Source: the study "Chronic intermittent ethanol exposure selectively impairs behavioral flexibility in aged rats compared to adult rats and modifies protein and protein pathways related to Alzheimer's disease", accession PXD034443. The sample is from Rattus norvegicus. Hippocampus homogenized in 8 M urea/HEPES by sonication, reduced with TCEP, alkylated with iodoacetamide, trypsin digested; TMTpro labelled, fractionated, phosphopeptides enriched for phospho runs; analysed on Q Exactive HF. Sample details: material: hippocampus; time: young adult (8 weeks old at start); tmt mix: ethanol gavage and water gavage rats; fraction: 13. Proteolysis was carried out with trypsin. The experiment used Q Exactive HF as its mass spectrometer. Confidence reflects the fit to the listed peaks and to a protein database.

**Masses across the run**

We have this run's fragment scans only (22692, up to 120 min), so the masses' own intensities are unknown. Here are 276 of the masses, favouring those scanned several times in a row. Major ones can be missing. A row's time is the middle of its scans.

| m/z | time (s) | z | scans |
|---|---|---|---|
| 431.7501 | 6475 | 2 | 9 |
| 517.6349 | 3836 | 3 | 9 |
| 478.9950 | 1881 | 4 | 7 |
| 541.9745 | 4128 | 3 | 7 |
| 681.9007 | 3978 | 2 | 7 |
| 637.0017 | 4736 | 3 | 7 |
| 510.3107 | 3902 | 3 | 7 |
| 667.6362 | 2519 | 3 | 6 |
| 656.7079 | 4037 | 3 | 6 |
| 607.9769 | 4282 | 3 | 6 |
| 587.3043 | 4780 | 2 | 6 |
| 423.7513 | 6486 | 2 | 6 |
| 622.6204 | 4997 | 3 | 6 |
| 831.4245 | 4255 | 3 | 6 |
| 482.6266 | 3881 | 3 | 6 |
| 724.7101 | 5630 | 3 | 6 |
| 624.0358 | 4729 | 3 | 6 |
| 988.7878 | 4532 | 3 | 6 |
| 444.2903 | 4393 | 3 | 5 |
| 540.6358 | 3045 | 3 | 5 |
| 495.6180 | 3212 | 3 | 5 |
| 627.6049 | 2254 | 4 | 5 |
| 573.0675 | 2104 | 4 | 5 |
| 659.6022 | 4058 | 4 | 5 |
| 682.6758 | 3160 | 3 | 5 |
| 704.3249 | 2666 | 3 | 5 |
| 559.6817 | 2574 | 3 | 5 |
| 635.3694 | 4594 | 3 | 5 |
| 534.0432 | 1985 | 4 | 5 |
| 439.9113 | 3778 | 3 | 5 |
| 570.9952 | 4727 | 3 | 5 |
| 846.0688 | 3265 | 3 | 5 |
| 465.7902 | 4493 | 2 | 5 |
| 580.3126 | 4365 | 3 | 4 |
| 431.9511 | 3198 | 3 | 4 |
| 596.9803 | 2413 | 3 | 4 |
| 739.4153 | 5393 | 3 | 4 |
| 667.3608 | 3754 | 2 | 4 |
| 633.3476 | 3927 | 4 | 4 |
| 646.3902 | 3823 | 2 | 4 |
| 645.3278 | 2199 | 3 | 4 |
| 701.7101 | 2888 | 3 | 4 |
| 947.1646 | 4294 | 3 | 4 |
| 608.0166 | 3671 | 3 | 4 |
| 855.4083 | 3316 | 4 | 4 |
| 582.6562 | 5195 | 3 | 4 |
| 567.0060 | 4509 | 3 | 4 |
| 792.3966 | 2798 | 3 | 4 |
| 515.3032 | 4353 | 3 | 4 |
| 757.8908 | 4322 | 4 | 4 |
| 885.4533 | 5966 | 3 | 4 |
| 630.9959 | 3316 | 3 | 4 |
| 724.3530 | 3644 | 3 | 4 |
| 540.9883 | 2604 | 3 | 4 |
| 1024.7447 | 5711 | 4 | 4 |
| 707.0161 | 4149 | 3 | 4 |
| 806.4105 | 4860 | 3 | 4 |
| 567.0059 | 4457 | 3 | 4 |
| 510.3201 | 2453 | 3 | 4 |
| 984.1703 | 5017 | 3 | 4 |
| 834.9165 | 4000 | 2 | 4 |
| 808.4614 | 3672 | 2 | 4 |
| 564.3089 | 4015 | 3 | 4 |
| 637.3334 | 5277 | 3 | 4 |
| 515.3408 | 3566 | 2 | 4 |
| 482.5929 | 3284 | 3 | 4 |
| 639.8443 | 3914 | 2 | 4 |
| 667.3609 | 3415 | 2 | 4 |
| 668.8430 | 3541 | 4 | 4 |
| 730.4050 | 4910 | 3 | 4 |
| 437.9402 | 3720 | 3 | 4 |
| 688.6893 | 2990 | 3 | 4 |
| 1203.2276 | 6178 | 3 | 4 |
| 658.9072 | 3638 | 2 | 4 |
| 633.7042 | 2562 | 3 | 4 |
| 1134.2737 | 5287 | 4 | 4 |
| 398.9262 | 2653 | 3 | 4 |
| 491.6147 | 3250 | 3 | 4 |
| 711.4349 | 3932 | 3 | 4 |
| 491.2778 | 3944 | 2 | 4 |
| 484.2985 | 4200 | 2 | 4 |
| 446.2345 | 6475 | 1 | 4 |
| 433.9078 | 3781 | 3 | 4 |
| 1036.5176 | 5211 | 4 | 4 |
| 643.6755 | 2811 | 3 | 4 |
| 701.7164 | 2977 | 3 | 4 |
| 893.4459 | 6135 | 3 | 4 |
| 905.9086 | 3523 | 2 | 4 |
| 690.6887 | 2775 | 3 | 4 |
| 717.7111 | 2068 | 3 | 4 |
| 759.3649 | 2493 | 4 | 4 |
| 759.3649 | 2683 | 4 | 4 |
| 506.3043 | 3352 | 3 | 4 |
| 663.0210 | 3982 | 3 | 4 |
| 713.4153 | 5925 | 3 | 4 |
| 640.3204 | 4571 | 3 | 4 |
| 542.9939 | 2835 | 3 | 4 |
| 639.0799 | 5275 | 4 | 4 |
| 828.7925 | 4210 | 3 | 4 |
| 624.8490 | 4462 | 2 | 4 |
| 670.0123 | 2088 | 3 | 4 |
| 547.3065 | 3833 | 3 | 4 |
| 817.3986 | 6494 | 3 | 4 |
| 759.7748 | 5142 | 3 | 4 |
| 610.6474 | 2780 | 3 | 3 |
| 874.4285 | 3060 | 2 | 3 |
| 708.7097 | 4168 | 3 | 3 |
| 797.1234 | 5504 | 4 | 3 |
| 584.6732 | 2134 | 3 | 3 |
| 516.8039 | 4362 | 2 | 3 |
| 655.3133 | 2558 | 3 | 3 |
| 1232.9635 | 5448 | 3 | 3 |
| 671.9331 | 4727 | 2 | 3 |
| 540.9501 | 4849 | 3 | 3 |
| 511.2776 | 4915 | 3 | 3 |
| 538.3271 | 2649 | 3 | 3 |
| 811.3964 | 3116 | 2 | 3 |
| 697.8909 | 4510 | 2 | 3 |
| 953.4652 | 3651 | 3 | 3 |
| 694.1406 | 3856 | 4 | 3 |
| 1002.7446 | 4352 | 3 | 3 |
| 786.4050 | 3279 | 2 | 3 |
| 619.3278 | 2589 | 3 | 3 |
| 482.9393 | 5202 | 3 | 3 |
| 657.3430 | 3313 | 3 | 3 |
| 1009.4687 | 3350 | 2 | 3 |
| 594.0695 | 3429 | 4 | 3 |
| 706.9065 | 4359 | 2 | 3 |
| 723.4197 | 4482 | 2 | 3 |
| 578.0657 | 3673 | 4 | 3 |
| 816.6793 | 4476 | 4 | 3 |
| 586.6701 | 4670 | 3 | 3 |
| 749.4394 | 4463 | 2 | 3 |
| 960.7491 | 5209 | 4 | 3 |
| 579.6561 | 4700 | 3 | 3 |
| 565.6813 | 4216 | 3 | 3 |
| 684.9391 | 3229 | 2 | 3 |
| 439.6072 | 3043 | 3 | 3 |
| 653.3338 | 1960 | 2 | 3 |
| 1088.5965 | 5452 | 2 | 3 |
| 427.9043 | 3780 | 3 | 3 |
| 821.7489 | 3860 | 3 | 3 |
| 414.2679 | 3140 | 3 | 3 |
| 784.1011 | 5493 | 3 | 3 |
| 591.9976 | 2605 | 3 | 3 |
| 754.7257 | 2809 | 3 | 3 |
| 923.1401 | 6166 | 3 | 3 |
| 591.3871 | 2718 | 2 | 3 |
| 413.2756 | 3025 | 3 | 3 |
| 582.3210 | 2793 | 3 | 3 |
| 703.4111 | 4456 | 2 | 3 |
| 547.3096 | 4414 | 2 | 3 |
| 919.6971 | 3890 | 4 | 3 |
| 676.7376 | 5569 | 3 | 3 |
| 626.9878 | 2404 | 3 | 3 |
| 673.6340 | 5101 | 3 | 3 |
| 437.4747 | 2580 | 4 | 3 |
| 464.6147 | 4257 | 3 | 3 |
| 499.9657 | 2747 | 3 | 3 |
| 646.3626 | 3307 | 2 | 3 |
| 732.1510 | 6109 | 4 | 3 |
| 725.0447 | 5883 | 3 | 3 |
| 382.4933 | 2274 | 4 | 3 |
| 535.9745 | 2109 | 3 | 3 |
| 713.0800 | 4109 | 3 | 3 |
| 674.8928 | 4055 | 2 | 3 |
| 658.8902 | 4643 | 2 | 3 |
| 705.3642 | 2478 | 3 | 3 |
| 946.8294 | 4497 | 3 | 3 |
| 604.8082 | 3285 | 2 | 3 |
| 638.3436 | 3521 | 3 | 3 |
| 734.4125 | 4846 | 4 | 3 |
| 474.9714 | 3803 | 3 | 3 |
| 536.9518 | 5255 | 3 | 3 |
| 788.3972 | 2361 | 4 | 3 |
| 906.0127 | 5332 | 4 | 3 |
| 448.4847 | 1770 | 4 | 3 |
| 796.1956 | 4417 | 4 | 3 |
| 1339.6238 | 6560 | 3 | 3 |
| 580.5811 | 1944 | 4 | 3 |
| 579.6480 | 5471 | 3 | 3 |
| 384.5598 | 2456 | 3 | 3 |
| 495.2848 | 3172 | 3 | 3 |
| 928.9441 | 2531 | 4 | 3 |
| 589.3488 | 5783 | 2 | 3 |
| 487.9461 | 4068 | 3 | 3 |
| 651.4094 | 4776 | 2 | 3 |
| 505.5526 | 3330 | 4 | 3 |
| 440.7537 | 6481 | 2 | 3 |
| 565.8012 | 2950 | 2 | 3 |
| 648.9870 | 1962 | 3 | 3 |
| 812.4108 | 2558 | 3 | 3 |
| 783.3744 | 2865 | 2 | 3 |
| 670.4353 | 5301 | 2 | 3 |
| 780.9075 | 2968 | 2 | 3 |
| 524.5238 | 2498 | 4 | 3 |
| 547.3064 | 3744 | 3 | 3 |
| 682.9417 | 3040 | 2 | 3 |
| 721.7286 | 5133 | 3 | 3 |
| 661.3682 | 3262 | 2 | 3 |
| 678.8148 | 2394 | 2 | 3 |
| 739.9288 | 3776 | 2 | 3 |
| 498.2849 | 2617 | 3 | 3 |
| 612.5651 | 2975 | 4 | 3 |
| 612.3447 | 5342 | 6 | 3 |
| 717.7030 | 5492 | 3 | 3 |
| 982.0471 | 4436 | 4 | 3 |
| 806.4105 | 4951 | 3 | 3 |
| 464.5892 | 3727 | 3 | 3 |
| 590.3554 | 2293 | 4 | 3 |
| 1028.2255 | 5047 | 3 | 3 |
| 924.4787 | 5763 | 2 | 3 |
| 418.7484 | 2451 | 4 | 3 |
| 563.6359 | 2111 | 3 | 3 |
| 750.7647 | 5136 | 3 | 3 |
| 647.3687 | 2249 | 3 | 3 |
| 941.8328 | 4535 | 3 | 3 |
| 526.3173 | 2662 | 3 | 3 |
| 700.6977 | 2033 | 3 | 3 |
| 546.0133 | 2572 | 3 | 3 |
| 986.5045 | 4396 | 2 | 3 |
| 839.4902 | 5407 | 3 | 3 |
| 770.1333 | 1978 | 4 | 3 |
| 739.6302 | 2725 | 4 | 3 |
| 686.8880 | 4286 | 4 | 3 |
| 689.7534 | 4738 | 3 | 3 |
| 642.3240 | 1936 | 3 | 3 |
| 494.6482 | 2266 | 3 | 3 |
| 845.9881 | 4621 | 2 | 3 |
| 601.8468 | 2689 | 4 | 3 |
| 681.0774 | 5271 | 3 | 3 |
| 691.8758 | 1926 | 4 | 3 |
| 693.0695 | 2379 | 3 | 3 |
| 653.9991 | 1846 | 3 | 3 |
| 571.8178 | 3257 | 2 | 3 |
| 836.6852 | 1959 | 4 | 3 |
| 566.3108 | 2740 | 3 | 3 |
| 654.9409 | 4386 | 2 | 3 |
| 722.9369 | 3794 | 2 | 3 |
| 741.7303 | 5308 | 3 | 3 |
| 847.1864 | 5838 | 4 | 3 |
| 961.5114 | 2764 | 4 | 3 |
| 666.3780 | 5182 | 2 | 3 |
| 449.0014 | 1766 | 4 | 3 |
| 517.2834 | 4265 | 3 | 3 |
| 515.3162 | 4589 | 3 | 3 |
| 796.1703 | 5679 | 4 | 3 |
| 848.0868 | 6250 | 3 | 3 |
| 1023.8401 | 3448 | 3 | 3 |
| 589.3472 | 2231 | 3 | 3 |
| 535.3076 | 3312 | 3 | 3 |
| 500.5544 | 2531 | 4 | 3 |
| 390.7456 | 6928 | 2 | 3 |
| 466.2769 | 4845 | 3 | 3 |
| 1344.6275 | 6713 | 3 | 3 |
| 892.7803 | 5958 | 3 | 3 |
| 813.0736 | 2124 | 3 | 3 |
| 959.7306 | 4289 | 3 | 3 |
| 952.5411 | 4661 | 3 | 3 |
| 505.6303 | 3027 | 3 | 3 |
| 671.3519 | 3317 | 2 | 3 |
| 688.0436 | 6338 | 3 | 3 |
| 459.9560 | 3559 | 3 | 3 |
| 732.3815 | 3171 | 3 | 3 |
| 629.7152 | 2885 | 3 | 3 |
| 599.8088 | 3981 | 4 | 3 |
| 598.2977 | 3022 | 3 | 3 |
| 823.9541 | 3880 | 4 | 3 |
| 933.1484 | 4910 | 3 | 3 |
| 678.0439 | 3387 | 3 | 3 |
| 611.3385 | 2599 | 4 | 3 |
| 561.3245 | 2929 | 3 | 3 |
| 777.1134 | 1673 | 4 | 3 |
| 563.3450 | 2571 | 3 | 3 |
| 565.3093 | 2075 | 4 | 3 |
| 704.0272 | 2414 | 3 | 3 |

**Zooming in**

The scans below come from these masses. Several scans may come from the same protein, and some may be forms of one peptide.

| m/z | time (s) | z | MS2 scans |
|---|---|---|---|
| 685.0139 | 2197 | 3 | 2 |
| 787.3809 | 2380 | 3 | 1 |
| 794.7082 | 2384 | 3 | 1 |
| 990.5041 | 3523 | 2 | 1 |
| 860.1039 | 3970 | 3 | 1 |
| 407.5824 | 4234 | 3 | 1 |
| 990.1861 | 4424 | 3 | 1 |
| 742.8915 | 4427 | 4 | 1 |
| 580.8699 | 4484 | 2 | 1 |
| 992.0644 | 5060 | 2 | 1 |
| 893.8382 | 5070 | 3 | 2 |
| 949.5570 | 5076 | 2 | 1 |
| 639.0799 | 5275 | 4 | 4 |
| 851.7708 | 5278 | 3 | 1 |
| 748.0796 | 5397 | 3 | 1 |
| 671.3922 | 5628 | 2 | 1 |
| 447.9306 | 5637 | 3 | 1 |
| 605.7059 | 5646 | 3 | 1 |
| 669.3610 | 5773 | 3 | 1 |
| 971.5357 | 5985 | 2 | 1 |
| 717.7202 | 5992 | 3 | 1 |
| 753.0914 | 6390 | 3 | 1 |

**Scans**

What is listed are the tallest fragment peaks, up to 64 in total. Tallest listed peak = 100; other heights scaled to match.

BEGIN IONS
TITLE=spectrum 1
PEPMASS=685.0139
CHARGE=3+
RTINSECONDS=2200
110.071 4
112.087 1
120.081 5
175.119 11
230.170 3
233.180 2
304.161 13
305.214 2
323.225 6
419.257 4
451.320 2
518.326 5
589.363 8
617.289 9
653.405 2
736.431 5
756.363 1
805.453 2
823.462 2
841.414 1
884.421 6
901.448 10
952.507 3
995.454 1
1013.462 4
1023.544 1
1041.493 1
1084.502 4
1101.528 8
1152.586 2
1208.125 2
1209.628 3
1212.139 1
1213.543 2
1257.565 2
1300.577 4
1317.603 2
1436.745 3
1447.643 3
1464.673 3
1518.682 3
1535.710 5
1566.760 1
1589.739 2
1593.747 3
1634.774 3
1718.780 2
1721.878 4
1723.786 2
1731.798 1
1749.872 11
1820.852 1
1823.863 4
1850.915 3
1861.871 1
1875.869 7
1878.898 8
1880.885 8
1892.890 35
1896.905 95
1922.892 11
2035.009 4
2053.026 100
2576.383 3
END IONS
Peaks accounted for: 112.087 is Imm-R-17, 120.081 is Imm-F, 175.119 is y1, 304.161 is y2, 305.214 is whole tag, 419.257 is b1, 518.326 is b2, 589.363 is b3, 617.289 is y5, 736.431 is b4, 756.363 is y6-17, 805.453 is b5-18, 823.462 is b5, 884.421 is y8-17, 901.448 is y8, 952.507 is b6, 1013.462 is y9-17, 1023.544 is b7, 1084.502 is y10-17, 1101.528 is y10, 1152.586 is b8, 1213.543 is y11-17, 1300.577 is y12-17, 1317.603 is y12, 1436.745 is b11, 1447.643 is y13-17, 1464.673 is y13, 1518.682 is y14-17, 1535.710 is y14, 1634.774 is y15, 1721.878 is a14, 1749.872 is b14, 2053.026 is precursor
Interpretation: (+304.21)-NVAFSEAEGARPSEER, secure, 99%
Protein: Matrilin-4 (Matn4_predicted, A6JX79)

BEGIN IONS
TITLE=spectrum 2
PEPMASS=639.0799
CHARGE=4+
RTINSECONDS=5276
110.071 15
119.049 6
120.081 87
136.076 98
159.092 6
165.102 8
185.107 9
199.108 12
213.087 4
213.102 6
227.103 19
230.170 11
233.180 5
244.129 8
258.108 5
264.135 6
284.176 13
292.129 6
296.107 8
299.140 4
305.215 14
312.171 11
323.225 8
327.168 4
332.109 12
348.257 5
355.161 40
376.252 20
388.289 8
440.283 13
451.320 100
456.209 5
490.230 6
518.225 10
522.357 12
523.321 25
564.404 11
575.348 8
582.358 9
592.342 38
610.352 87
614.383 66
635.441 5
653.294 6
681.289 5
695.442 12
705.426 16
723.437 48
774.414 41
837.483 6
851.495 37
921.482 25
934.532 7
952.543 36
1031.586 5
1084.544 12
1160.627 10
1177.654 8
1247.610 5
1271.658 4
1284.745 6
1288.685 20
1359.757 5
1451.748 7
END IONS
Peaks accounted for: 120.081 is Imm-F, 136.076 is Imm-Y, 199.108 is internal TP, 227.103 is internal PE, 258.108 is internal EQ, 264.135 is internal QY-28, 292.129 is internal QY, 305.215 is whole tag, 327.168 is internal QTP, 348.257 is a1, 355.161 is internal PEQ, 376.252 is b1, 451.320 is y1, 456.209 is internal QTPE, 518.225 is internal PEQY, 523.321 is b2, 582.358 is a3, 592.342 is b3-18, 610.352 is b3, 614.383 is y2, 681.289 is internal PEQYY, 695.442 is a4, 705.426 is b4-18, 723.437 is b4, 774.414 is y3, 851.495 is b5, 921.482 is y4, 934.532 is b6-18, 952.543 is b6, 1031.586 is b7-18, 1084.544 is y5, 1160.627 is b8-18, 1247.610 is y6, 1288.685 is b9-18, 1451.748 is b10-18
Interpretation: (+304.21)-AFSIQTPEQYYFC(+57.02)YK(+304.21), secure, 99%
Protein: Tyrosine-protein phosphatase non-receptor type 9 (Ptpn9, Q641Z2)

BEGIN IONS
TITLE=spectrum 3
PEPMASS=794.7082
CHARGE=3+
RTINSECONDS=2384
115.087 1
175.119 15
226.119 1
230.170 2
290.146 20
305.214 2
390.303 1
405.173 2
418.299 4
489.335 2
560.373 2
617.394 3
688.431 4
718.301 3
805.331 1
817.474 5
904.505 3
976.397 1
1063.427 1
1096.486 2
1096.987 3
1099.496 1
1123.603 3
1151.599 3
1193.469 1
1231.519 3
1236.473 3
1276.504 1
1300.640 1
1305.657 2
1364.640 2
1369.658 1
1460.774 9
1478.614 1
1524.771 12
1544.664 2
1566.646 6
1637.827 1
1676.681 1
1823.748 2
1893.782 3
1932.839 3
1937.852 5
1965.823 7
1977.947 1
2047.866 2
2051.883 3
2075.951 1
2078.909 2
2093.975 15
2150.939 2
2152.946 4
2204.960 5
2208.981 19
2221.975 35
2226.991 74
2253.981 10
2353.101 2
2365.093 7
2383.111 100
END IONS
Peaks accounted for: no ion series assigned
Interpretation: unassigned

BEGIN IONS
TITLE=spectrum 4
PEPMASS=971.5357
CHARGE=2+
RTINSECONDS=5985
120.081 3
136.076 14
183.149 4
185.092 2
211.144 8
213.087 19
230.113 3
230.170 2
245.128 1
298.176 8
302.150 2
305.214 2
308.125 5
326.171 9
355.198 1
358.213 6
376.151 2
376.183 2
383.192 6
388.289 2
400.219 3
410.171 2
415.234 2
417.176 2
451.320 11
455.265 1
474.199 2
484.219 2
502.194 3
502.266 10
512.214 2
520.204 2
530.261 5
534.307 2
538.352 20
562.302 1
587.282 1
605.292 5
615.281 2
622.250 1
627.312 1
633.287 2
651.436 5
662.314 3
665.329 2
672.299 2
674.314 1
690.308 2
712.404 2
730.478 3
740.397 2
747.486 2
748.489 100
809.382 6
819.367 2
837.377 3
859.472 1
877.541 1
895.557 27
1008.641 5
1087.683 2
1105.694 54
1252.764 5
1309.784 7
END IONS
Peaks accounted for: 120.081 is Imm-F, 136.076 is Imm-Y, 183.149 is internal PL-28, 185.092 is internal PD-28, 211.144 is internal PL, 213.087 is internal PD, 245.128 is internal FP, 298.176 is internal PLS, 302.150 is internal GFP, 305.214 is whole tag, 308.125 is b3, 326.171 is internal PDI, 358.213 is internal FPL, 376.151 is internal YPD, 383.192 is internal PDIG, 415.234 is internal IGFP, 451.320 is y1, 455.265 is internal PLFP, 502.194 is b5-18, 520.204 is b5, 530.261 is internal PDIGF, 538.352 is y2, 605.292 is a6, 615.281 is b6-18, 627.312 is internal PDIGFP, 633.287 is b6, 651.436 is y3, 662.314 is a7, 672.299 is b7-18, 690.308 is b7, 730.478 is y4-18, 748.489 is y4, 809.382 is a8, 819.367 is b8-18, 837.377 is b8, 877.541 is y5-18, 895.557 is y5, 1008.641 is y6, 1087.683 is y7-18, 1105.694 is y7, 1252.764 is y8, 1309.784 is y9
Interpretation: SGYPDIGFPLFPLSK(+304.21), secure, 99%
Protein: (E3-independent) E2 ubiquitin-conjugating enzyme (Ube2o, A0A8I6A0W6)

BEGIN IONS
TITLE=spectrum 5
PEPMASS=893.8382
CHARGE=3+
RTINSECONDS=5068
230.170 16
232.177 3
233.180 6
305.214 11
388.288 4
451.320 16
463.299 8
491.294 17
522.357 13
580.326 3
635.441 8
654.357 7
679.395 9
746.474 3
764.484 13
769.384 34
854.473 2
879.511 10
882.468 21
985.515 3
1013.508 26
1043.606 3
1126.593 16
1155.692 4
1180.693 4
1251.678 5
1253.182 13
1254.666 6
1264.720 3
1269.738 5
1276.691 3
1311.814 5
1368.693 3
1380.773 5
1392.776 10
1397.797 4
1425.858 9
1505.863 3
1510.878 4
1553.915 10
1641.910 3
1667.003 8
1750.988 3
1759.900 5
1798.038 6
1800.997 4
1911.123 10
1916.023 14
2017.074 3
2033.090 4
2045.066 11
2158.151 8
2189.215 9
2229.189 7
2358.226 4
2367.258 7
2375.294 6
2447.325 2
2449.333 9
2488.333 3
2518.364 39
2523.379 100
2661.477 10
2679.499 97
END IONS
Peaks accounted for: 305.214 is whole tag, 451.320 is y1, 463.299 is a1, 491.294 is b1, 522.357 is y2, 635.441 is y3, 654.357 is b2, 746.474 is y4-18, 764.484 is y4, 769.384 is b3, 854.473 is a4, 879.511 is y5, 882.468 is b4, 985.515 is a5, 1013.508 is b5, 1126.593 is b6, 1311.814 is y6, 1368.693 is b8, 1425.858 is y7, 1553.915 is y8, 1667.003 is y9, 1798.038 is y10, 1800.997 is b9, 1911.123 is y11, 1916.023 is b10, 2017.074 is a11, 2045.066 is b11, 2158.151 is b12, 2189.215 is y13, 2229.189 is b13, 2679.499 is precursor
Interpretation: (+304.21)-WYDLMIQNK(+304.21)DELAK(+304.21), secure, 99%
Protein: Succinate-semialdehyde dehydrogenase, mitochondrial (Aldh5a1, P51650)

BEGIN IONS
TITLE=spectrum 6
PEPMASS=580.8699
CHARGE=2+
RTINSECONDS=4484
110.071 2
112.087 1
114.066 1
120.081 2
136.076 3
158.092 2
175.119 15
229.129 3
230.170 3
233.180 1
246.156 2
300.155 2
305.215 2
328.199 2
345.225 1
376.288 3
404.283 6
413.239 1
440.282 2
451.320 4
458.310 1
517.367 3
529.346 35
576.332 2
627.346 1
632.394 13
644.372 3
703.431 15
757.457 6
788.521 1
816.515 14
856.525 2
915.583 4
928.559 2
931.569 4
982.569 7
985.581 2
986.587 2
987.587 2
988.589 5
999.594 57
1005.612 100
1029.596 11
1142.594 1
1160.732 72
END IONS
Peaks accounted for: 112.087 is Imm-R-17, 158.092 is y1-17, 175.119 is y1, 229.129 is y2-17, 246.156 is y2, 300.155 is internal LDA, 305.215 is whole tag, 328.199 is y3-17, 345.225 is y3, 376.288 is a1, 404.283 is b1, 413.239 is internal LDAL, 458.310 is y4, 517.367 is b2, 529.346 is y5, 627.346 is y6-17, 632.394 is b3, 644.372 is y6, 703.431 is b4, 757.457 is y7, 788.521 is a5, 816.515 is b5, 915.583 is b6, 1160.732 is precursor
Interpretation: (+304.21)-VLDALVAR, secure, 99%
Protein: Trafficking protein particle complex subunit 5 (Trappc5, B0BNE3)

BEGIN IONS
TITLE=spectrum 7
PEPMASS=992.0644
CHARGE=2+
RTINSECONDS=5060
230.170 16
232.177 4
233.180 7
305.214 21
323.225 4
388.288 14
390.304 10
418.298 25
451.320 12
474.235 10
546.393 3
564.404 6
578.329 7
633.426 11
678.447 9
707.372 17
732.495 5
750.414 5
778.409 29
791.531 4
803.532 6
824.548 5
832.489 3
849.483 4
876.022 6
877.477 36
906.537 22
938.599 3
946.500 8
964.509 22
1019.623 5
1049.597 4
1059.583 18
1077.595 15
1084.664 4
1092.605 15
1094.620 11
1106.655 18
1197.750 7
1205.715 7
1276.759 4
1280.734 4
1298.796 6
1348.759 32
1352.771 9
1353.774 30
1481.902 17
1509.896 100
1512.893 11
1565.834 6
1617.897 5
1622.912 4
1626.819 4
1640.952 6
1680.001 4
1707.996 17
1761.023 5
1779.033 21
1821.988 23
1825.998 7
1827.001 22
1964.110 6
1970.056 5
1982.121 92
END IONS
Peaks accounted for: 305.214 is whole tag, 390.304 is a1, 418.298 is b1, 474.235 is y4, 546.393 is internal LK(+304.21), 578.329 is b2, 633.426 is internal SLK(+304.21), 707.372 is b3, 732.495 is internal VSLK(+304.21), 750.414 is a4, 778.409 is b4, 849.483 is a5, 877.477 is b5, 906.537 is y5, 946.500 is b6-18, 964.509 is b6, 1019.623 is y6, 1049.597 is a7, 1059.583 is b7-18, 1077.595 is b7, 1106.655 is y7, 1205.715 is y8, 1276.759 is y9, 1481.902 is a8, 1509.896 is b8, 1565.834 is y11, 1680.001 is a10, 1707.996 is b10, 1761.023 is b11-18, 1779.033 is b11
Interpretation: (+304.21)-IC(+57.02)EAVSLK(+304.21)PTAW, secure, 99%
Protein: Protein kinase C epsilon type (Prkce, P09216)

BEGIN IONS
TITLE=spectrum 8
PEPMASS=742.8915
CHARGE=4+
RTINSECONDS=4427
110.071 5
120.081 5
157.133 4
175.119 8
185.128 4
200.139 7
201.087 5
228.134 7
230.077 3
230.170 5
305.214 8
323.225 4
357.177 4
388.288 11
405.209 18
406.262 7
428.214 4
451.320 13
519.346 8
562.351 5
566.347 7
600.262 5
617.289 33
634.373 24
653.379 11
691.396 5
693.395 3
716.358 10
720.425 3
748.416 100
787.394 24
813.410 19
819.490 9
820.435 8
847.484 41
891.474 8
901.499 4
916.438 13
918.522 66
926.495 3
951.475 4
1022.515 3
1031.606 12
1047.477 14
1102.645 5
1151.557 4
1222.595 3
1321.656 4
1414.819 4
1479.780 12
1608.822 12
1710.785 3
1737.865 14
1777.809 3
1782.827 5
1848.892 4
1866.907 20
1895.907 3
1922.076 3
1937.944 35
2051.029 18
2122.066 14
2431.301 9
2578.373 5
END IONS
Peaks accounted for: 157.133 is internal AI-28, 175.119 is y1, 185.128 is internal AI, 201.087 is internal AE, 230.077 is internal DN, 305.214 is whole tag, 405.209 is y3, 406.262 is b1, 519.346 is b2, 562.351 is internal EK(+304.21), 600.262 is y5-17, 617.289 is y5, 634.373 is b3, 691.396 is internal EEK(+304.21), 693.395 is internal EK(+304.21)M, 716.358 is y6, 720.425 is a4, 748.416 is b4, 787.394 is y7, 819.490 is a5, 820.435 is internal EEEK(+304.21), 847.484 is b5, 901.499 is b6-17, 916.438 is y8, 918.522 is b6, 1031.606 is b7, 1047.477 is y9, 1102.645 is b8, 1479.780 is y10, 1608.822 is y11, 1737.865 is y12, 1848.892 is y13-18, 1866.907 is y13, 1922.076 is b12, 1937.944 is y14, 2051.029 is y15, 2122.066 is y16, 2431.301 is b17-18
Interpretation: (+304.21)-TLDNVAIAEEEK(+304.21)MEAVPDTER, secure, 99%
Protein: (E3-independent) E2 ubiquitin-conjugating enzyme (Ube2o, A0A8I6A0W6)

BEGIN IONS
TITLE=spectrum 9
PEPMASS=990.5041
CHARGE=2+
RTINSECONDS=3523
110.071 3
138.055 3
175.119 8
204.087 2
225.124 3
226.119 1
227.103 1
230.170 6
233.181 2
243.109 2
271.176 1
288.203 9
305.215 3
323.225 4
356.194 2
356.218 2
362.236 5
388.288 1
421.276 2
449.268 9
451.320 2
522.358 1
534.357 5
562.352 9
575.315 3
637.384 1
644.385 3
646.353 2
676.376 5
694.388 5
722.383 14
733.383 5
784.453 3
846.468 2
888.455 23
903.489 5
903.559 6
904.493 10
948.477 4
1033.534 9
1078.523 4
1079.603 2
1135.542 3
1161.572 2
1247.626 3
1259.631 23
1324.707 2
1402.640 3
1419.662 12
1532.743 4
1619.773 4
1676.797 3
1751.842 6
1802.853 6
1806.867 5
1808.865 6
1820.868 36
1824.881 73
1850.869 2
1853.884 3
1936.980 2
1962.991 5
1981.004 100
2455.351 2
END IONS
Peaks accounted for: 175.119 is y1, 271.176 is y2-17, 288.203 is y2, 305.215 is whole tag, 362.236 is b1, 421.276 is a2, 449.268 is b2, 534.357 is a3, 562.352 is b3, 575.315 is y5, 646.353 is y6, 694.388 is a4, 722.383 is b4, 733.383 is y7, 846.468 is y8, 903.489 is y9, 948.477 is b6, 1161.572 is y11, 1247.626 is b9
Interpretation: (+304.21)-GSIC(+57.02)PEEGISAGTELR, secure, 99%
Protein: Matrilin-4 (Matn4_predicted, A6JX79)

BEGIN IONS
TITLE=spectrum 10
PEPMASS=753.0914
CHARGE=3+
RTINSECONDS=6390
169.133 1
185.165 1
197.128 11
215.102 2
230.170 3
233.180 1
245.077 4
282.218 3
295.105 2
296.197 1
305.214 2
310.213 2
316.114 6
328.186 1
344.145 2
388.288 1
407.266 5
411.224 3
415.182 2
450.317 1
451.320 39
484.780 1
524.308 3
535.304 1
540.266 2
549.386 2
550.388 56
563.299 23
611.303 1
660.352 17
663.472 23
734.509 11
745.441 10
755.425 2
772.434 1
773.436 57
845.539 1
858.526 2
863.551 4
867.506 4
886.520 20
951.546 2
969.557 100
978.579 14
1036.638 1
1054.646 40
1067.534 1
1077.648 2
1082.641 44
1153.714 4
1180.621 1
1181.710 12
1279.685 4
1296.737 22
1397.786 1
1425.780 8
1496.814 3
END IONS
Peaks accounted for: 215.102 is internal VD, 245.077 is internal DE, 295.105 is internal LT(+79.97), 305.214 is whole tag, 316.114 is internal DEA, 328.186 is internal LVD, 344.145 is internal VDE, 415.182 is internal VDEA, 451.320 is y1, 535.304 is a2, 550.388 is y2, 563.299 is b2, 660.352 is b3, 663.472 is y3, 734.509 is y4, 745.441 is a4, 755.425 is b4-18, 773.436 is b4, 845.539 is y5-18, 858.526 is a5, 863.551 is y5, 886.520 is b5, 969.557 is b6-98, 978.579 is y6, 1067.534 is b6, 1077.648 is y7, 1082.641 is b7-98, 1180.621 is b7, 1181.710 is b8-98, 1279.685 is b8, 1296.737 is b9-98, 1425.780 is b10-98, 1496.814 is b11-98
Interpretation: (+304.21)-EEPILT(+79.97)LVDEAIVK(+304.21), secure, 99%
Protein: Protein kinase C epsilon type (Prkce, P09216)

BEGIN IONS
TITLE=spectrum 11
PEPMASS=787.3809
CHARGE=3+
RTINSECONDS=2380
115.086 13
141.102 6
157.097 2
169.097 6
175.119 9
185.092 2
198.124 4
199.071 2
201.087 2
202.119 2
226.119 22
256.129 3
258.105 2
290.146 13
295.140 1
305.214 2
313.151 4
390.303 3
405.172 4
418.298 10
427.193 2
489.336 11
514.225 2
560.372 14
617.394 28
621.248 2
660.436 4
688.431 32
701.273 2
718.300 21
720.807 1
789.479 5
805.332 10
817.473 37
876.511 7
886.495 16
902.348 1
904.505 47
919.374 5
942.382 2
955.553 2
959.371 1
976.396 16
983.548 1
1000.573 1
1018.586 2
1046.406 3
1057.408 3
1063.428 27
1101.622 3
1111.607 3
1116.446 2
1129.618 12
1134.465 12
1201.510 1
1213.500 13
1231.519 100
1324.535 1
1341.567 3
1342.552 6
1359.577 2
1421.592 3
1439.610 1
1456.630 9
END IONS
Peaks accounted for: 141.102 is internal PA-28, 157.097 is internal SP-28, 169.097 is internal PA, 175.119 is y1, 185.092 is internal SP, 198.124 is internal PQ-28, 201.087 is internal AE, 226.119 is internal PQ, 256.129 is internal PAS, 290.146 is y2, 295.140 is internal SPQ-18, 305.214 is whole tag, 313.151 is internal SPQ, 390.303 is a1, 405.172 is y3, 418.298 is b1, 427.193 is internal PASGN, 489.336 is b2, 514.225 is internal PASGNS, 560.372 is b3, 617.394 is b4, 621.248 is y5, 660.436 is a5, 688.431 is b5, 701.273 is y6-17, 718.300 is y6, 789.479 is a6, 805.332 is y7, 817.473 is b6, 876.511 is a7, 886.495 is b7-18, 902.348 is y8-17, 904.505 is b7, 919.374 is y8, 959.371 is y9-17, 976.396 is y9, 983.548 is b8-18, 1046.406 is y10-17, 1063.428 is y10, 1101.622 is a9, 1111.607 is b9-18, 1116.446 is y11-18, 1129.618 is b9, 1134.465 is y11, 1213.500 is y12-18, 1231.519 is y12, 1341.567 is y13-18, 1342.552 is y13-17, 1359.577 is y13, 1439.610 is y14-17, 1456.630 is y14
Interpretation: (+304.21)-LAAGAESPQPASGNSPSEDDR, secure, 99%
Protein: Protein kinase C epsilon type (Prkce, P09216)

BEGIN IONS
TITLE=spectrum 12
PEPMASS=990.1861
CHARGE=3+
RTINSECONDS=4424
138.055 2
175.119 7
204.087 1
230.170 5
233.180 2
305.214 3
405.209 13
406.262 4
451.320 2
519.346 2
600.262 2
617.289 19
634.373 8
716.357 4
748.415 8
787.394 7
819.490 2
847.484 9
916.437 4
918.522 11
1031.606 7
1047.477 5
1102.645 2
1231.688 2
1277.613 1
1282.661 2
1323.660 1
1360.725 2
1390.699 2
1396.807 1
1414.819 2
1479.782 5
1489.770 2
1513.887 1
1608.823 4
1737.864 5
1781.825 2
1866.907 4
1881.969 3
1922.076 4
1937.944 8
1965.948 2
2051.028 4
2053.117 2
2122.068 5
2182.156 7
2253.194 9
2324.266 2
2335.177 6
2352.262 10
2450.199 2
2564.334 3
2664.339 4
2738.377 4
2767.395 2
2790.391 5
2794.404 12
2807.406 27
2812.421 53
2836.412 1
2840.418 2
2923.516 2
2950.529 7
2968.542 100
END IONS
The same neutral mass as scan 8, in a different charge state and at about the same time. The peaks in common include that scan's y9, y10, y11, y12, y13, y14, y15 and y16.
Peaks accounted for: 175.119 is y1, 305.214 is whole tag, 405.209 is y3, 406.262 is b1, 519.346 is b2, 600.262 is y5-17, 617.289 is y5, 634.373 is b3, 716.357 is y6, 748.415 is b4, 787.394 is y7, 819.490 is a5, 847.484 is b5, 916.437 is y8, 918.522 is b6, 1031.606 is b7, 1047.477 is y9, 1102.645 is b8, 1231.688 is b9, 1360.725 is b10, 1479.782 is y10, 1489.770 is b11, 1608.823 is y11, 1737.864 is y12, 1866.907 is y13, 1922.076 is b12, 1937.944 is y14, 2051.028 is y15, 2053.117 is b13, 2122.068 is y16, 2182.156 is b14, 2253.194 is b15, 2324.266 is a16, 2335.177 is y18, 2352.262 is b16, 2450.199 is y19, 2564.334 is b18, 2968.542 is precursor
Interpretation: (+304.21)-TLDNVAIAEEEK(+304.21)MEAVPDTER, secure, 99%
Protein: (E3-independent) E2 ubiquitin-conjugating enzyme (Ube2o, A0A8I6A0W6)

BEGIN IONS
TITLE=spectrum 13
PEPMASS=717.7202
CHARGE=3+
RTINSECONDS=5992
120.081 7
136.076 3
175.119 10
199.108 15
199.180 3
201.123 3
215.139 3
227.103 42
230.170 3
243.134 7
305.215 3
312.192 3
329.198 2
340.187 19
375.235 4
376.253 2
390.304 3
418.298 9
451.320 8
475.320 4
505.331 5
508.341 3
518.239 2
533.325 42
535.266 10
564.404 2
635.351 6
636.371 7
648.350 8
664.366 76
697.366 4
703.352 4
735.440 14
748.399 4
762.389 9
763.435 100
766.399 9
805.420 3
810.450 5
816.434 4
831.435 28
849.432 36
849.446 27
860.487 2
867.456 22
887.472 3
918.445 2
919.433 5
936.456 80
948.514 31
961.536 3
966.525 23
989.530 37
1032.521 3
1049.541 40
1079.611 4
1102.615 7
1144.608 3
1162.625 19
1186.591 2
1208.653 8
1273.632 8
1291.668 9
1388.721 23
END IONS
Peaks accounted for: 175.119 is y1, 199.108 is internal PE-28, 201.123 is internal LS, 215.139 is internal EL-28, 227.103 is internal PE, 243.134 is internal EL, 305.215 is whole tag, 340.187 is internal PEL, 375.235 is y3, 390.304 is a1, 418.298 is b1, 505.331 is a2, 518.239 is y4-17, 533.325 is b2, 535.266 is y4, 636.371 is a3, 648.350 is y5, 664.366 is b3, 735.440 is a4, 762.389 is y6, 763.435 is b4, 849.432 is y7, 860.487 is b5, 918.445 is y8-18, 919.433 is y8-17, 936.456 is y8, 961.536 is a6, 989.530 is b6, 1032.521 is y9-17, 1049.541 is y9, 1102.615 is b7, 1144.608 is y10-18, 1162.625 is y10, 1291.668 is y11, 1388.721 is y12
Interpretation: (+304.21)-IDMVPELLSSNLC(+57.02)SLR, secure, 99%
Protein: DIS3 homolog, exosome endoribonuclease and 3'-5' exoribonuclease (Dis3, F7EPZ4)

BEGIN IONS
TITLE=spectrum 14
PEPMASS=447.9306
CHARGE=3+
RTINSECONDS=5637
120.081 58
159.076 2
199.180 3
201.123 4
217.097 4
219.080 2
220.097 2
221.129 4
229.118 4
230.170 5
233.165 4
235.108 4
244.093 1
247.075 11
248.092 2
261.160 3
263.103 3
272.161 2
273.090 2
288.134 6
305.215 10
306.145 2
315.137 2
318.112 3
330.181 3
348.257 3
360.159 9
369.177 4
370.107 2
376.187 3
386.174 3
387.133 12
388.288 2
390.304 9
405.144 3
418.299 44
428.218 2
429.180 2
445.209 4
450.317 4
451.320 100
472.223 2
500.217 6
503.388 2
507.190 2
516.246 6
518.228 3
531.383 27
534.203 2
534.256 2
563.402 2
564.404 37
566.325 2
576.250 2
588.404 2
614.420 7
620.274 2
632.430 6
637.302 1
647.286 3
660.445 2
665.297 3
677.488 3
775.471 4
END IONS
Peaks accounted for: 120.081 is Imm-F, 159.076 is internal SA, 201.123 is internal DL-28, 217.097 is internal FS-18, 219.080 is a2, 229.118 is internal DL, 233.165 is internal LF-28, 235.108 is internal FS, 247.075 is b2, 261.160 is internal LF, 272.161 is internal SAL, 288.134 is internal FSA-18, 305.215 is whole tag, 306.145 is internal FSA, 360.159 is b3, 376.187 is internal DLF, 451.320 is y1, 564.404 is y2, 576.250 is b5-18, 637.302 is a6, 647.286 is b6-18, 665.297 is b6, 677.488 is y3
Interpretation: MDLFSALIK(+304.21), secure, 98%
Protein: (E3-independent) E2 ubiquitin-conjugating enzyme (Ube2o, A0A8I6A0W6)

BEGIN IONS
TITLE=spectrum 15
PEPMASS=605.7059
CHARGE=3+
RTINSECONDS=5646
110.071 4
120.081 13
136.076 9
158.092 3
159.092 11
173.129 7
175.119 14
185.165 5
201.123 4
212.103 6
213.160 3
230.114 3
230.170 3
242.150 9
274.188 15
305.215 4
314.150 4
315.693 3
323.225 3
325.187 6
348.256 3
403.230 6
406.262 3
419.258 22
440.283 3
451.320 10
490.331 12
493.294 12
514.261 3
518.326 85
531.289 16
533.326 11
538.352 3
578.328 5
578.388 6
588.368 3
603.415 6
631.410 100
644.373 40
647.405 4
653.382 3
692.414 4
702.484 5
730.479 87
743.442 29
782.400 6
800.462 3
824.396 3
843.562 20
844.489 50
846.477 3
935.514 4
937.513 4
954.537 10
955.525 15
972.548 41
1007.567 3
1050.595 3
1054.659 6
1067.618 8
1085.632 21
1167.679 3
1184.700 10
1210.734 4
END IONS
Peaks accounted for: 158.092 is y1-17, 173.129 is internal TV-28, 175.119 is y1, 185.165 is internal VI-28, 201.123 is internal TV, 212.103 is internal QT-18, 213.160 is internal VI, 230.114 is internal QT, 242.150 is internal LQ, 274.188 is y2, 305.215 is whole tag, 403.230 is y3, 419.258 is b1, 490.331 is a2, 514.261 is y4-17, 518.326 is b2, 531.289 is y4, 603.415 is a3, 631.410 is b3, 644.373 is y5, 702.484 is a4, 730.479 is b4, 743.442 is y6, 843.562 is b5, 844.489 is y7, 954.537 is y8-18, 955.525 is y8-17, 972.548 is y8, 1054.659 is b7-18, 1067.618 is y9-18, 1085.632 is y9, 1167.679 is y10-17, 1184.700 is y10
Interpretation: (+304.21)-NVIVLQTVLQEVR, secure, 99%
Protein: DIS3 homolog, exosome endoribonuclease and 3'-5' exoribonuclease (Dis3, F7EPZ4)

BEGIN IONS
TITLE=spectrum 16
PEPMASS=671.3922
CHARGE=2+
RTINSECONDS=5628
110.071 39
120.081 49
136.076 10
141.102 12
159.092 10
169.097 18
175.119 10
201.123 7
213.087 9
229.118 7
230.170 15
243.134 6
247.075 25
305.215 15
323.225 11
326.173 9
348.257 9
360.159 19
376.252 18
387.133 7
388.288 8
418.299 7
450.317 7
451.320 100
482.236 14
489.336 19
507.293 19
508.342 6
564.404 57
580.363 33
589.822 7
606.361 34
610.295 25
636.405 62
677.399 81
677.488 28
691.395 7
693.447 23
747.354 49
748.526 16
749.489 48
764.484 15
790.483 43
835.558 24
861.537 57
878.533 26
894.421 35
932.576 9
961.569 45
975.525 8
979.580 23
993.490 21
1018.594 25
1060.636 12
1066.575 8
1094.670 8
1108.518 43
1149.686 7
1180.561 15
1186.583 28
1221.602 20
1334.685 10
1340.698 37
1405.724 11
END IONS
Same neutral mass as scan 14, in a different charge state and at about the same time. The peaks in common include that scan's b2, b3, y1, y2 and y3.
Peaks accounted for: 120.081 is Imm-F, 247.075 is b2, 305.215 is whole tag, 360.159 is b3, 451.320 is y1, 564.404 is y2, 677.488 is y3, 748.526 is y4, 835.558 is y5
Interpretation: MDLFSALIK(+304.21), secure, 99%
Protein: (E3-independent) E2 ubiquitin-conjugating enzyme (Ube2o, A0A8I6A0W6)

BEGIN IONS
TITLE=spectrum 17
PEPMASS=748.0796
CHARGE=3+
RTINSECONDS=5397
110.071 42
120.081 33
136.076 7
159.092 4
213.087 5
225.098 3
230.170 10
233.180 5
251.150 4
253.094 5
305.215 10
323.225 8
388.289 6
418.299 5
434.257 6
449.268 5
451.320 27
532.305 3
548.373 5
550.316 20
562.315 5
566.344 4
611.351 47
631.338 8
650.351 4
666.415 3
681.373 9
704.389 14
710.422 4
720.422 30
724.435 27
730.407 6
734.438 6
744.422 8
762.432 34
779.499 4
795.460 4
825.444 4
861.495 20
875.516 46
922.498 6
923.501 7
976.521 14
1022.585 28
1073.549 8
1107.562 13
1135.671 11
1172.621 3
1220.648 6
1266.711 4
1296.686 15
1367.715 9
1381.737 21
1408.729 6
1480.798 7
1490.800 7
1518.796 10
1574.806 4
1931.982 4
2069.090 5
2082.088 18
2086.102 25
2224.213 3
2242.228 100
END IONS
Peaks accounted for: 110.071 is Imm-H, 120.081 is Imm-F, 225.098 is internal DH-28, 251.150 is internal HL, 253.094 is internal DH, 305.215 is whole tag, 434.257 is b1, 451.320 is y1, 562.315 is b2, 611.351 is y2, 631.338 is b3-18, 724.435 is y3, 734.438 is a4, 744.422 is b4-18, 762.432 is b4, 861.495 is y4, 875.516 is b5, 976.521 is y5, 1022.585 is b6, 1107.562 is y6, 1135.671 is b7, 1220.648 is y7, 1266.711 is b8, 1367.715 is y8, 1381.737 is b9, 1480.798 is y9, 1490.800 is a10, 1518.796 is b10, 2242.228 is precursor
Interpretation: (+304.21)-EQSILFLMDHLC(+57.02)K(+304.21), secure, 99%
Protein: Ectopic P-granules 5 autophagy tethering factor (Epg5, A0A0G2JZ84)

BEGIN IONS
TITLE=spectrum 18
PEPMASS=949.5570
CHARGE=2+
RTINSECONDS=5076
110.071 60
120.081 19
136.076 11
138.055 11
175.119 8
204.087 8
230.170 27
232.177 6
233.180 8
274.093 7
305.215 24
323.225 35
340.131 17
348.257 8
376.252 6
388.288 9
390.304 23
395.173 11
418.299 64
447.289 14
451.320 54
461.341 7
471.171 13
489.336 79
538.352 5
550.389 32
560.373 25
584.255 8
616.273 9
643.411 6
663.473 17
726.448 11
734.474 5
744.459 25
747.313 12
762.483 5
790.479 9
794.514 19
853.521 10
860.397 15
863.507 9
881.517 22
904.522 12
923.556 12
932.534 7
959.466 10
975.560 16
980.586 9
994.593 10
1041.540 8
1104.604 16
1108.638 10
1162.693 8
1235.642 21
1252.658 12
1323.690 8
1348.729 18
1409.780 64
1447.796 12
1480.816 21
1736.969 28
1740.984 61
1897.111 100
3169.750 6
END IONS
Peaks accounted for: 120.081 is Imm-F, 305.215 is whole tag, 390.304 is a1, 418.299 is b1, 451.320 is y1, 461.341 is a2, 489.336 is b2, 550.389 is y2, 616.273 is internal PGFNAE, 643.411 is b4, 663.473 is y3, 762.483 is a5, 790.479 is b5, 794.514 is y4, 904.522 is b6, 923.556 is y5, 975.560 is b7, 994.593 is y6, 1104.604 is b8, 1108.638 is y7, 1235.642 is b9, 1348.729 is b10, 1409.780 is y10, 1447.796 is b11, 1480.816 is y11
Interpretation: (+304.21)-LAPGFNAEMIVK(+304.21), secure, 99%
Protein: Peptidyl-prolyl cis-trans isomerase FKBP9 (Fkbp9, Q66H94)

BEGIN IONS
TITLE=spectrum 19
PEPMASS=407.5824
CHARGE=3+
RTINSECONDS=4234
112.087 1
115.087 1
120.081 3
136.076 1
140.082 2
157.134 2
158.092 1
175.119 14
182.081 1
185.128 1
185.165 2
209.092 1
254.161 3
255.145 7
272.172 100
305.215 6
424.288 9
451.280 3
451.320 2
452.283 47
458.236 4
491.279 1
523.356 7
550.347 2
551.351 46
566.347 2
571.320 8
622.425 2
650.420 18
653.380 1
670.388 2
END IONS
Peaks accounted for: 112.087 is Imm-R-17, 120.081 is Imm-F, 157.134 is internal LA-28, 158.092 is y1-17, 175.119 is y1, 185.128 is internal LA, 254.161 is y2-18, 255.145 is y2-17, 272.172 is y2, 305.215 is whole tag, 424.288 is a1, 452.283 is b1, 458.236 is y4, 523.356 is a2, 551.351 is b2, 571.320 is y5, 622.425 is a3, 650.420 is b3, 670.388 is y6
Interpretation: (+304.21)-FVVLADPR, secure, 99%
Protein: Trafficking protein particle complex subunit 4 (Trappc4, Q69BT7)

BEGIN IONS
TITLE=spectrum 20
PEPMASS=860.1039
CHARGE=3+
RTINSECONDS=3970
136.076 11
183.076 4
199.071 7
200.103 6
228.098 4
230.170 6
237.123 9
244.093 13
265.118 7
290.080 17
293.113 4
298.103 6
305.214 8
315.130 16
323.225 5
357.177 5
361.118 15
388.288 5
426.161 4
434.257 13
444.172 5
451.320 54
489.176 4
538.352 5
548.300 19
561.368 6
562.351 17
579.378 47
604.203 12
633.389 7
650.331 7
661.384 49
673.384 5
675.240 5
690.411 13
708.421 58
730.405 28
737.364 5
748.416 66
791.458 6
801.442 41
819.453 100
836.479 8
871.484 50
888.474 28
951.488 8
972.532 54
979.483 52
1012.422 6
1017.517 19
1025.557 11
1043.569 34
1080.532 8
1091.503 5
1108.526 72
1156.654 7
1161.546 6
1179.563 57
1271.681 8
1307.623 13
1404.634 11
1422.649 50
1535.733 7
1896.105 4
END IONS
Peaks accounted for: 136.076 is Imm-Y, 200.103 is internal AQ, 237.123 is internal TY-28, 244.093 is internal QD, 265.118 is internal TY, 290.080 is internal C(+57.02)E, 293.113 is internal YE, 305.214 is whole tag, 315.130 is internal AQD, 357.177 is internal QDL, 361.118 is internal AC(+57.02)E, 434.257 is b1, 444.172 is internal EAQD, 451.320 is y1, 489.176 is internal C(+57.02)EAQ, 548.300 is b2, 561.368 is y2-18, 562.351 is y2-17, 579.378 is y2, 633.389 is a3, 661.384 is b3, 690.411 is y3-18, 708.421 is y3, 730.405 is b4-18, 748.416 is b4, 791.458 is a5, 801.442 is b5-18, 819.453 is b5, 871.484 is y4, 951.488 is a6, 972.532 is y5, 979.483 is b6, 1025.557 is y6-18, 1043.569 is y6, 1080.532 is a7, 1091.503 is b7-17, 1108.526 is b7, 1156.654 is y7, 1161.546 is b8-18, 1179.563 is b8, 1271.681 is y8, 1307.623 is b9, 1404.634 is b10-18, 1422.649 is b10, 1535.733 is b11
Interpretation: (+304.21)-ENLSAC(+57.02)EAQDLATYEQK(+304.21), secure, 99%
Protein: Small ribosomal subunit protein mS27 (Mrps27, D4A3E8)

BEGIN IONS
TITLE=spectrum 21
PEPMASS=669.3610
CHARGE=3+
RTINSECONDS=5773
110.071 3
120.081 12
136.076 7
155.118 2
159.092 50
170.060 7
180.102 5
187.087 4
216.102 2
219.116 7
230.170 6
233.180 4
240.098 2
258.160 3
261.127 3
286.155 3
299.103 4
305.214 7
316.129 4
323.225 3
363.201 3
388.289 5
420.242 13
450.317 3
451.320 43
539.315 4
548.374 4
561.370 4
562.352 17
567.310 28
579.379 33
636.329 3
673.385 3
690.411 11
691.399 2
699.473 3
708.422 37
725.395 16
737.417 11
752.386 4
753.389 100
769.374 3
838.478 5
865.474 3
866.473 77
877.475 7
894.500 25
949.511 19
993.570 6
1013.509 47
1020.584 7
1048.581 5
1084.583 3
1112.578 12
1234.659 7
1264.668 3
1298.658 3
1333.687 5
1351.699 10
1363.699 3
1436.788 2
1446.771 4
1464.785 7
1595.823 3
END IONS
Peaks accounted for: 120.081 is Imm-F, 159.092 is Imm-W, 258.160 is internal VW-28, 261.127 is internal LM(+15.99), 286.155 is internal VW, 305.214 is whole tag, 316.129 is internal WE, 420.242 is b1, 451.320 is y1, 539.315 is a2, 561.370 is y2-18, 562.352 is y2-17, 567.310 is b2, 579.379 is y2, 690.411 is y3-18, 691.399 is y3-17, 708.422 is y3, 725.395 is a3, 753.389 is b3, 838.478 is a4, 866.473 is b4, 877.475 is y4-17, 894.500 is y4, 949.511 is b5-64, 993.570 is y5, 1013.509 is b5, 1048.581 is b6-64, 1084.583 is a6, 1112.578 is b6, 1234.659 is b7-64, 1298.658 is b7, 1363.699 is b8-64
Interpretation: (+304.21)-DFWLM(+15.99)VWEQK(+304.21), secure, 99%
Protein: Tyrosine-protein phosphatase non-receptor type 9 (Ptpn9, Q641Z2)

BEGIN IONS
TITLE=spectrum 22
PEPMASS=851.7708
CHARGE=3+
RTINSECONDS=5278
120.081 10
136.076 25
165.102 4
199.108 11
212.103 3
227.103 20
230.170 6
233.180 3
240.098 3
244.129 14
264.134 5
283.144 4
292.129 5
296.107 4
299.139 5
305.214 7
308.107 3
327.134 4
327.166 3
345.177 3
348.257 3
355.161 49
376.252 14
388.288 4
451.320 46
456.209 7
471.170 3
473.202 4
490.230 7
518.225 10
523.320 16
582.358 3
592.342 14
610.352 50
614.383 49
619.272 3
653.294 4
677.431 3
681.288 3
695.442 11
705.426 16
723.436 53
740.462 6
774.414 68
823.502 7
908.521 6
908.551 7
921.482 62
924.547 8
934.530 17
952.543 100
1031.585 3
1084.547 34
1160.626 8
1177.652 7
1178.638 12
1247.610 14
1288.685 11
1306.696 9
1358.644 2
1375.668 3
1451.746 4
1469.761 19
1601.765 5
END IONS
The same neutral mass as scan 2, at another charge and at about the same time. The peaks in common include scan 2's b4, b6, y1, y2, y3, y4, y5 and y6.
Peaks accounted for: 120.081 is Imm-F, 136.076 is Imm-Y, 199.108 is internal TP, 227.103 is internal PE, 264.134 is internal QY-28, 292.129 is internal QY, 299.139 is internal YY-28, 305.214 is whole tag, 308.107 is internal FC(+57.02), 327.134 is internal YY, 327.166 is internal QTP, 348.257 is a1, 355.161 is internal PEQ, 376.252 is b1, 451.320 is y1, 456.209 is internal QTPE, 471.170 is internal YFC(+57.02), 518.225 is internal PEQY, 523.320 is b2, 582.358 is a3, 592.342 is b3-18, 610.352 is b3, 614.383 is y2, 681.288 is internal PEQYY, 695.442 is a4, 705.426 is b4-18, 723.436 is b4, 774.414 is y3, 921.482 is y4, 924.547 is a6, 934.530 is b6-18, 952.543 is b6, 1031.585 is b7-18, 1084.547 is y5, 1160.626 is b8-18, 1178.638 is b8, 1247.610 is y6, 1288.685 is b9-18, 1306.696 is b9, 1358.644 is y7-17, 1375.668 is y7, 1451.746 is b10-18, 1469.761 is b10, 1601.765 is y9
Interpretation: (+304.21)-AFSIQTPEQYYFC(+57.02)YK(+304.21), secure, 99%
Protein: Tyrosine-protein phosphatase non-receptor type 9 (Ptpn9, Q641Z2)

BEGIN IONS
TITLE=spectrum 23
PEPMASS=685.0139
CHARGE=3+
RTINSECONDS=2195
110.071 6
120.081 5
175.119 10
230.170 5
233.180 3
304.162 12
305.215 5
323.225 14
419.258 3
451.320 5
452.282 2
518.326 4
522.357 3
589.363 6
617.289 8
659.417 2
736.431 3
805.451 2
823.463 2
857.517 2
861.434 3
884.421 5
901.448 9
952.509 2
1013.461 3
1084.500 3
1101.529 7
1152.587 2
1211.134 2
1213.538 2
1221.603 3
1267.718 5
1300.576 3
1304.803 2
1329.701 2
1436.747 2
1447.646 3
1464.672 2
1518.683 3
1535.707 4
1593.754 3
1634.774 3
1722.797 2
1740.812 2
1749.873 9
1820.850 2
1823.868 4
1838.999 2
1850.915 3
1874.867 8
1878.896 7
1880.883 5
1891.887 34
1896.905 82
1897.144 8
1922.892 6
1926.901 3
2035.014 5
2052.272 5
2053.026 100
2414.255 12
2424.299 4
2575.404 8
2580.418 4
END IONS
The same precursor as scan 1 and at about the same time. The peaks in common include that scan's y1, y2, y5, y8, y10, y13, y14 and y15.
Peaks accounted for: 120.081 is Imm-F, 175.119 is y1, 304.162 is y2, 305.215 is whole tag, 419.258 is b1, 518.326 is b2, 589.363 is b3, 617.289 is y5, 736.431 is b4, 805.451 is b5-18, 823.463 is b5, 884.421 is y8-17, 901.448 is y8, 952.509 is b6, 1013.461 is y9-17, 1084.500 is y10-17, 1101.529 is y10, 1152.587 is b8, 1213.538 is y11-17, 1300.576 is y12-17, 1436.747 is b11, 1447.646 is y13-17, 1464.672 is y13, 1518.683 is y14-17, 1535.707 is y14, 1634.774 is y15, 1749.873 is b14, 2053.026 is precursor
Interpretation: (+304.21)-NVAFSEAEGARPSEER, secure, 99%
Protein: Matrilin-4 (Matn4_predicted, A6JX79)

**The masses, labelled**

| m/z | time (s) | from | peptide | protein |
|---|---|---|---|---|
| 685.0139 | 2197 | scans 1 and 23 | (+304.21)-NVAFSEAEGARPSEER | Matrilin-4 (A6JX79) |
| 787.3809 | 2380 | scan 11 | (+304.21)-LAAGAESPQPASGNSPSEDDR | Prkce |
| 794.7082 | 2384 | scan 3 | unlabelled | - |
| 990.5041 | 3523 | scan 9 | (+304.21)-GSIC(+57.02)PEEGISAGTELR | Matrilin-4 (A6JX79) |
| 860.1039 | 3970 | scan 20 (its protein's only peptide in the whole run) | (+304.21)-ENLSAC(+57.02)EAQDLATYEQK(+304.21) | Mrps27 (rests on one peptide) |
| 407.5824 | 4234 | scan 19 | (+304.21)-FVVLADPR | Trappc4 |
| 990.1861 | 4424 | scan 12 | (+304.21)-TLDNVAIAEEEK(+304.21)MEAVPDTER | Ube2o |
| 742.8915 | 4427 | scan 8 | (+304.21)-TLDNVAIAEEEK(+304.21)MEAVPDTER | Ube2o |
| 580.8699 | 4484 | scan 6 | (+304.21)-VLDALVAR | Trappc5 |
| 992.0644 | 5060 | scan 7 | (+304.21)-IC(+57.02)EAVSLK(+304.21)PTAW | Prkce |
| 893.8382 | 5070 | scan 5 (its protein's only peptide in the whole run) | (+304.21)-WYDLMIQNK(+304.21)DELAK(+304.21) | Aldh5a1 (rests on one peptide) |
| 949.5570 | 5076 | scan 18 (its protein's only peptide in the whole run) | (+304.21)-LAPGFNAEMIVK(+304.21) | Fkbp9 (rests on one peptide) |
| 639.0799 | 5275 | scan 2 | (+304.21)-AFSIQTPEQYYFC(+57.02)YK(+304.21) | Ptpn9 |
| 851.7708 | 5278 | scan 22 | (+304.21)-AFSIQTPEQYYFC(+57.02)YK(+304.21) | Ptpn9 |
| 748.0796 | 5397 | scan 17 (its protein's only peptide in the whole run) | (+304.21)-EQSILFLMDHLC(+57.02)K(+304.21) | Epg5 (rests on one peptide) |
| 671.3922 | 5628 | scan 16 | MDLFSALIK(+304.21) | Ube2o |
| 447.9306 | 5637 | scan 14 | MDLFSALIK(+304.21) | Ube2o |
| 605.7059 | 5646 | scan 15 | (+304.21)-NVIVLQTVLQEVR | Dis3 |
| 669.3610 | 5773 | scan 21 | (+304.21)-DFWLM(+15.99)VWEQK(+304.21) | Ptpn9 |
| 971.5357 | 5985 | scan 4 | SGYPDIGFPLFPLSK(+304.21) | Ube2o |
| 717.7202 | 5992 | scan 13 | (+304.21)-IDMVPELLSSNLC(+57.02)SLR | Dis3 |
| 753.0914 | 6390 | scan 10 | (+304.21)-EEPILT(+79.97)LVDEAIVK(+304.21) | Prkce |

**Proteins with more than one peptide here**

- Scans 1, 9 and 23: 2 peptides of Matrilin-4 (Matn4_predicted, A6JX79). These scans cover residues 137-152 and 578-593 of its 637 residues.
- Scans 2, 21 and 22: 2 peptides of Tyrosine-protein phosphatase non-receptor type 9 (Ptpn9, Q641Z2). These scans cover residues 385-394 and 555-569 of its 593 residues.
- Scans 4, 8, 12, 14 and 16: 3 peptides of (E3-independent) E2 ubiquitin-conjugating enzyme (Ube2o, A0A8I6A0W6). These scans cover residues 867-887, 982-990 and 1248-1262 of its 1291 residues.
- Scans 7, 10 and 11: 3 peptides of Protein kinase C epsilon type (Prkce, P09216). These scans cover residues 12-23, 323-343 and 705-718 of its 737 residues.
- Scans 13 and 15: 2 peptides of DIS3 homolog, exosome endoribonuclease and 3'-5' exoribonuclease (Dis3, F7EPZ4). These scans cover residues 156-168 and 605-620 of its 1026 residues.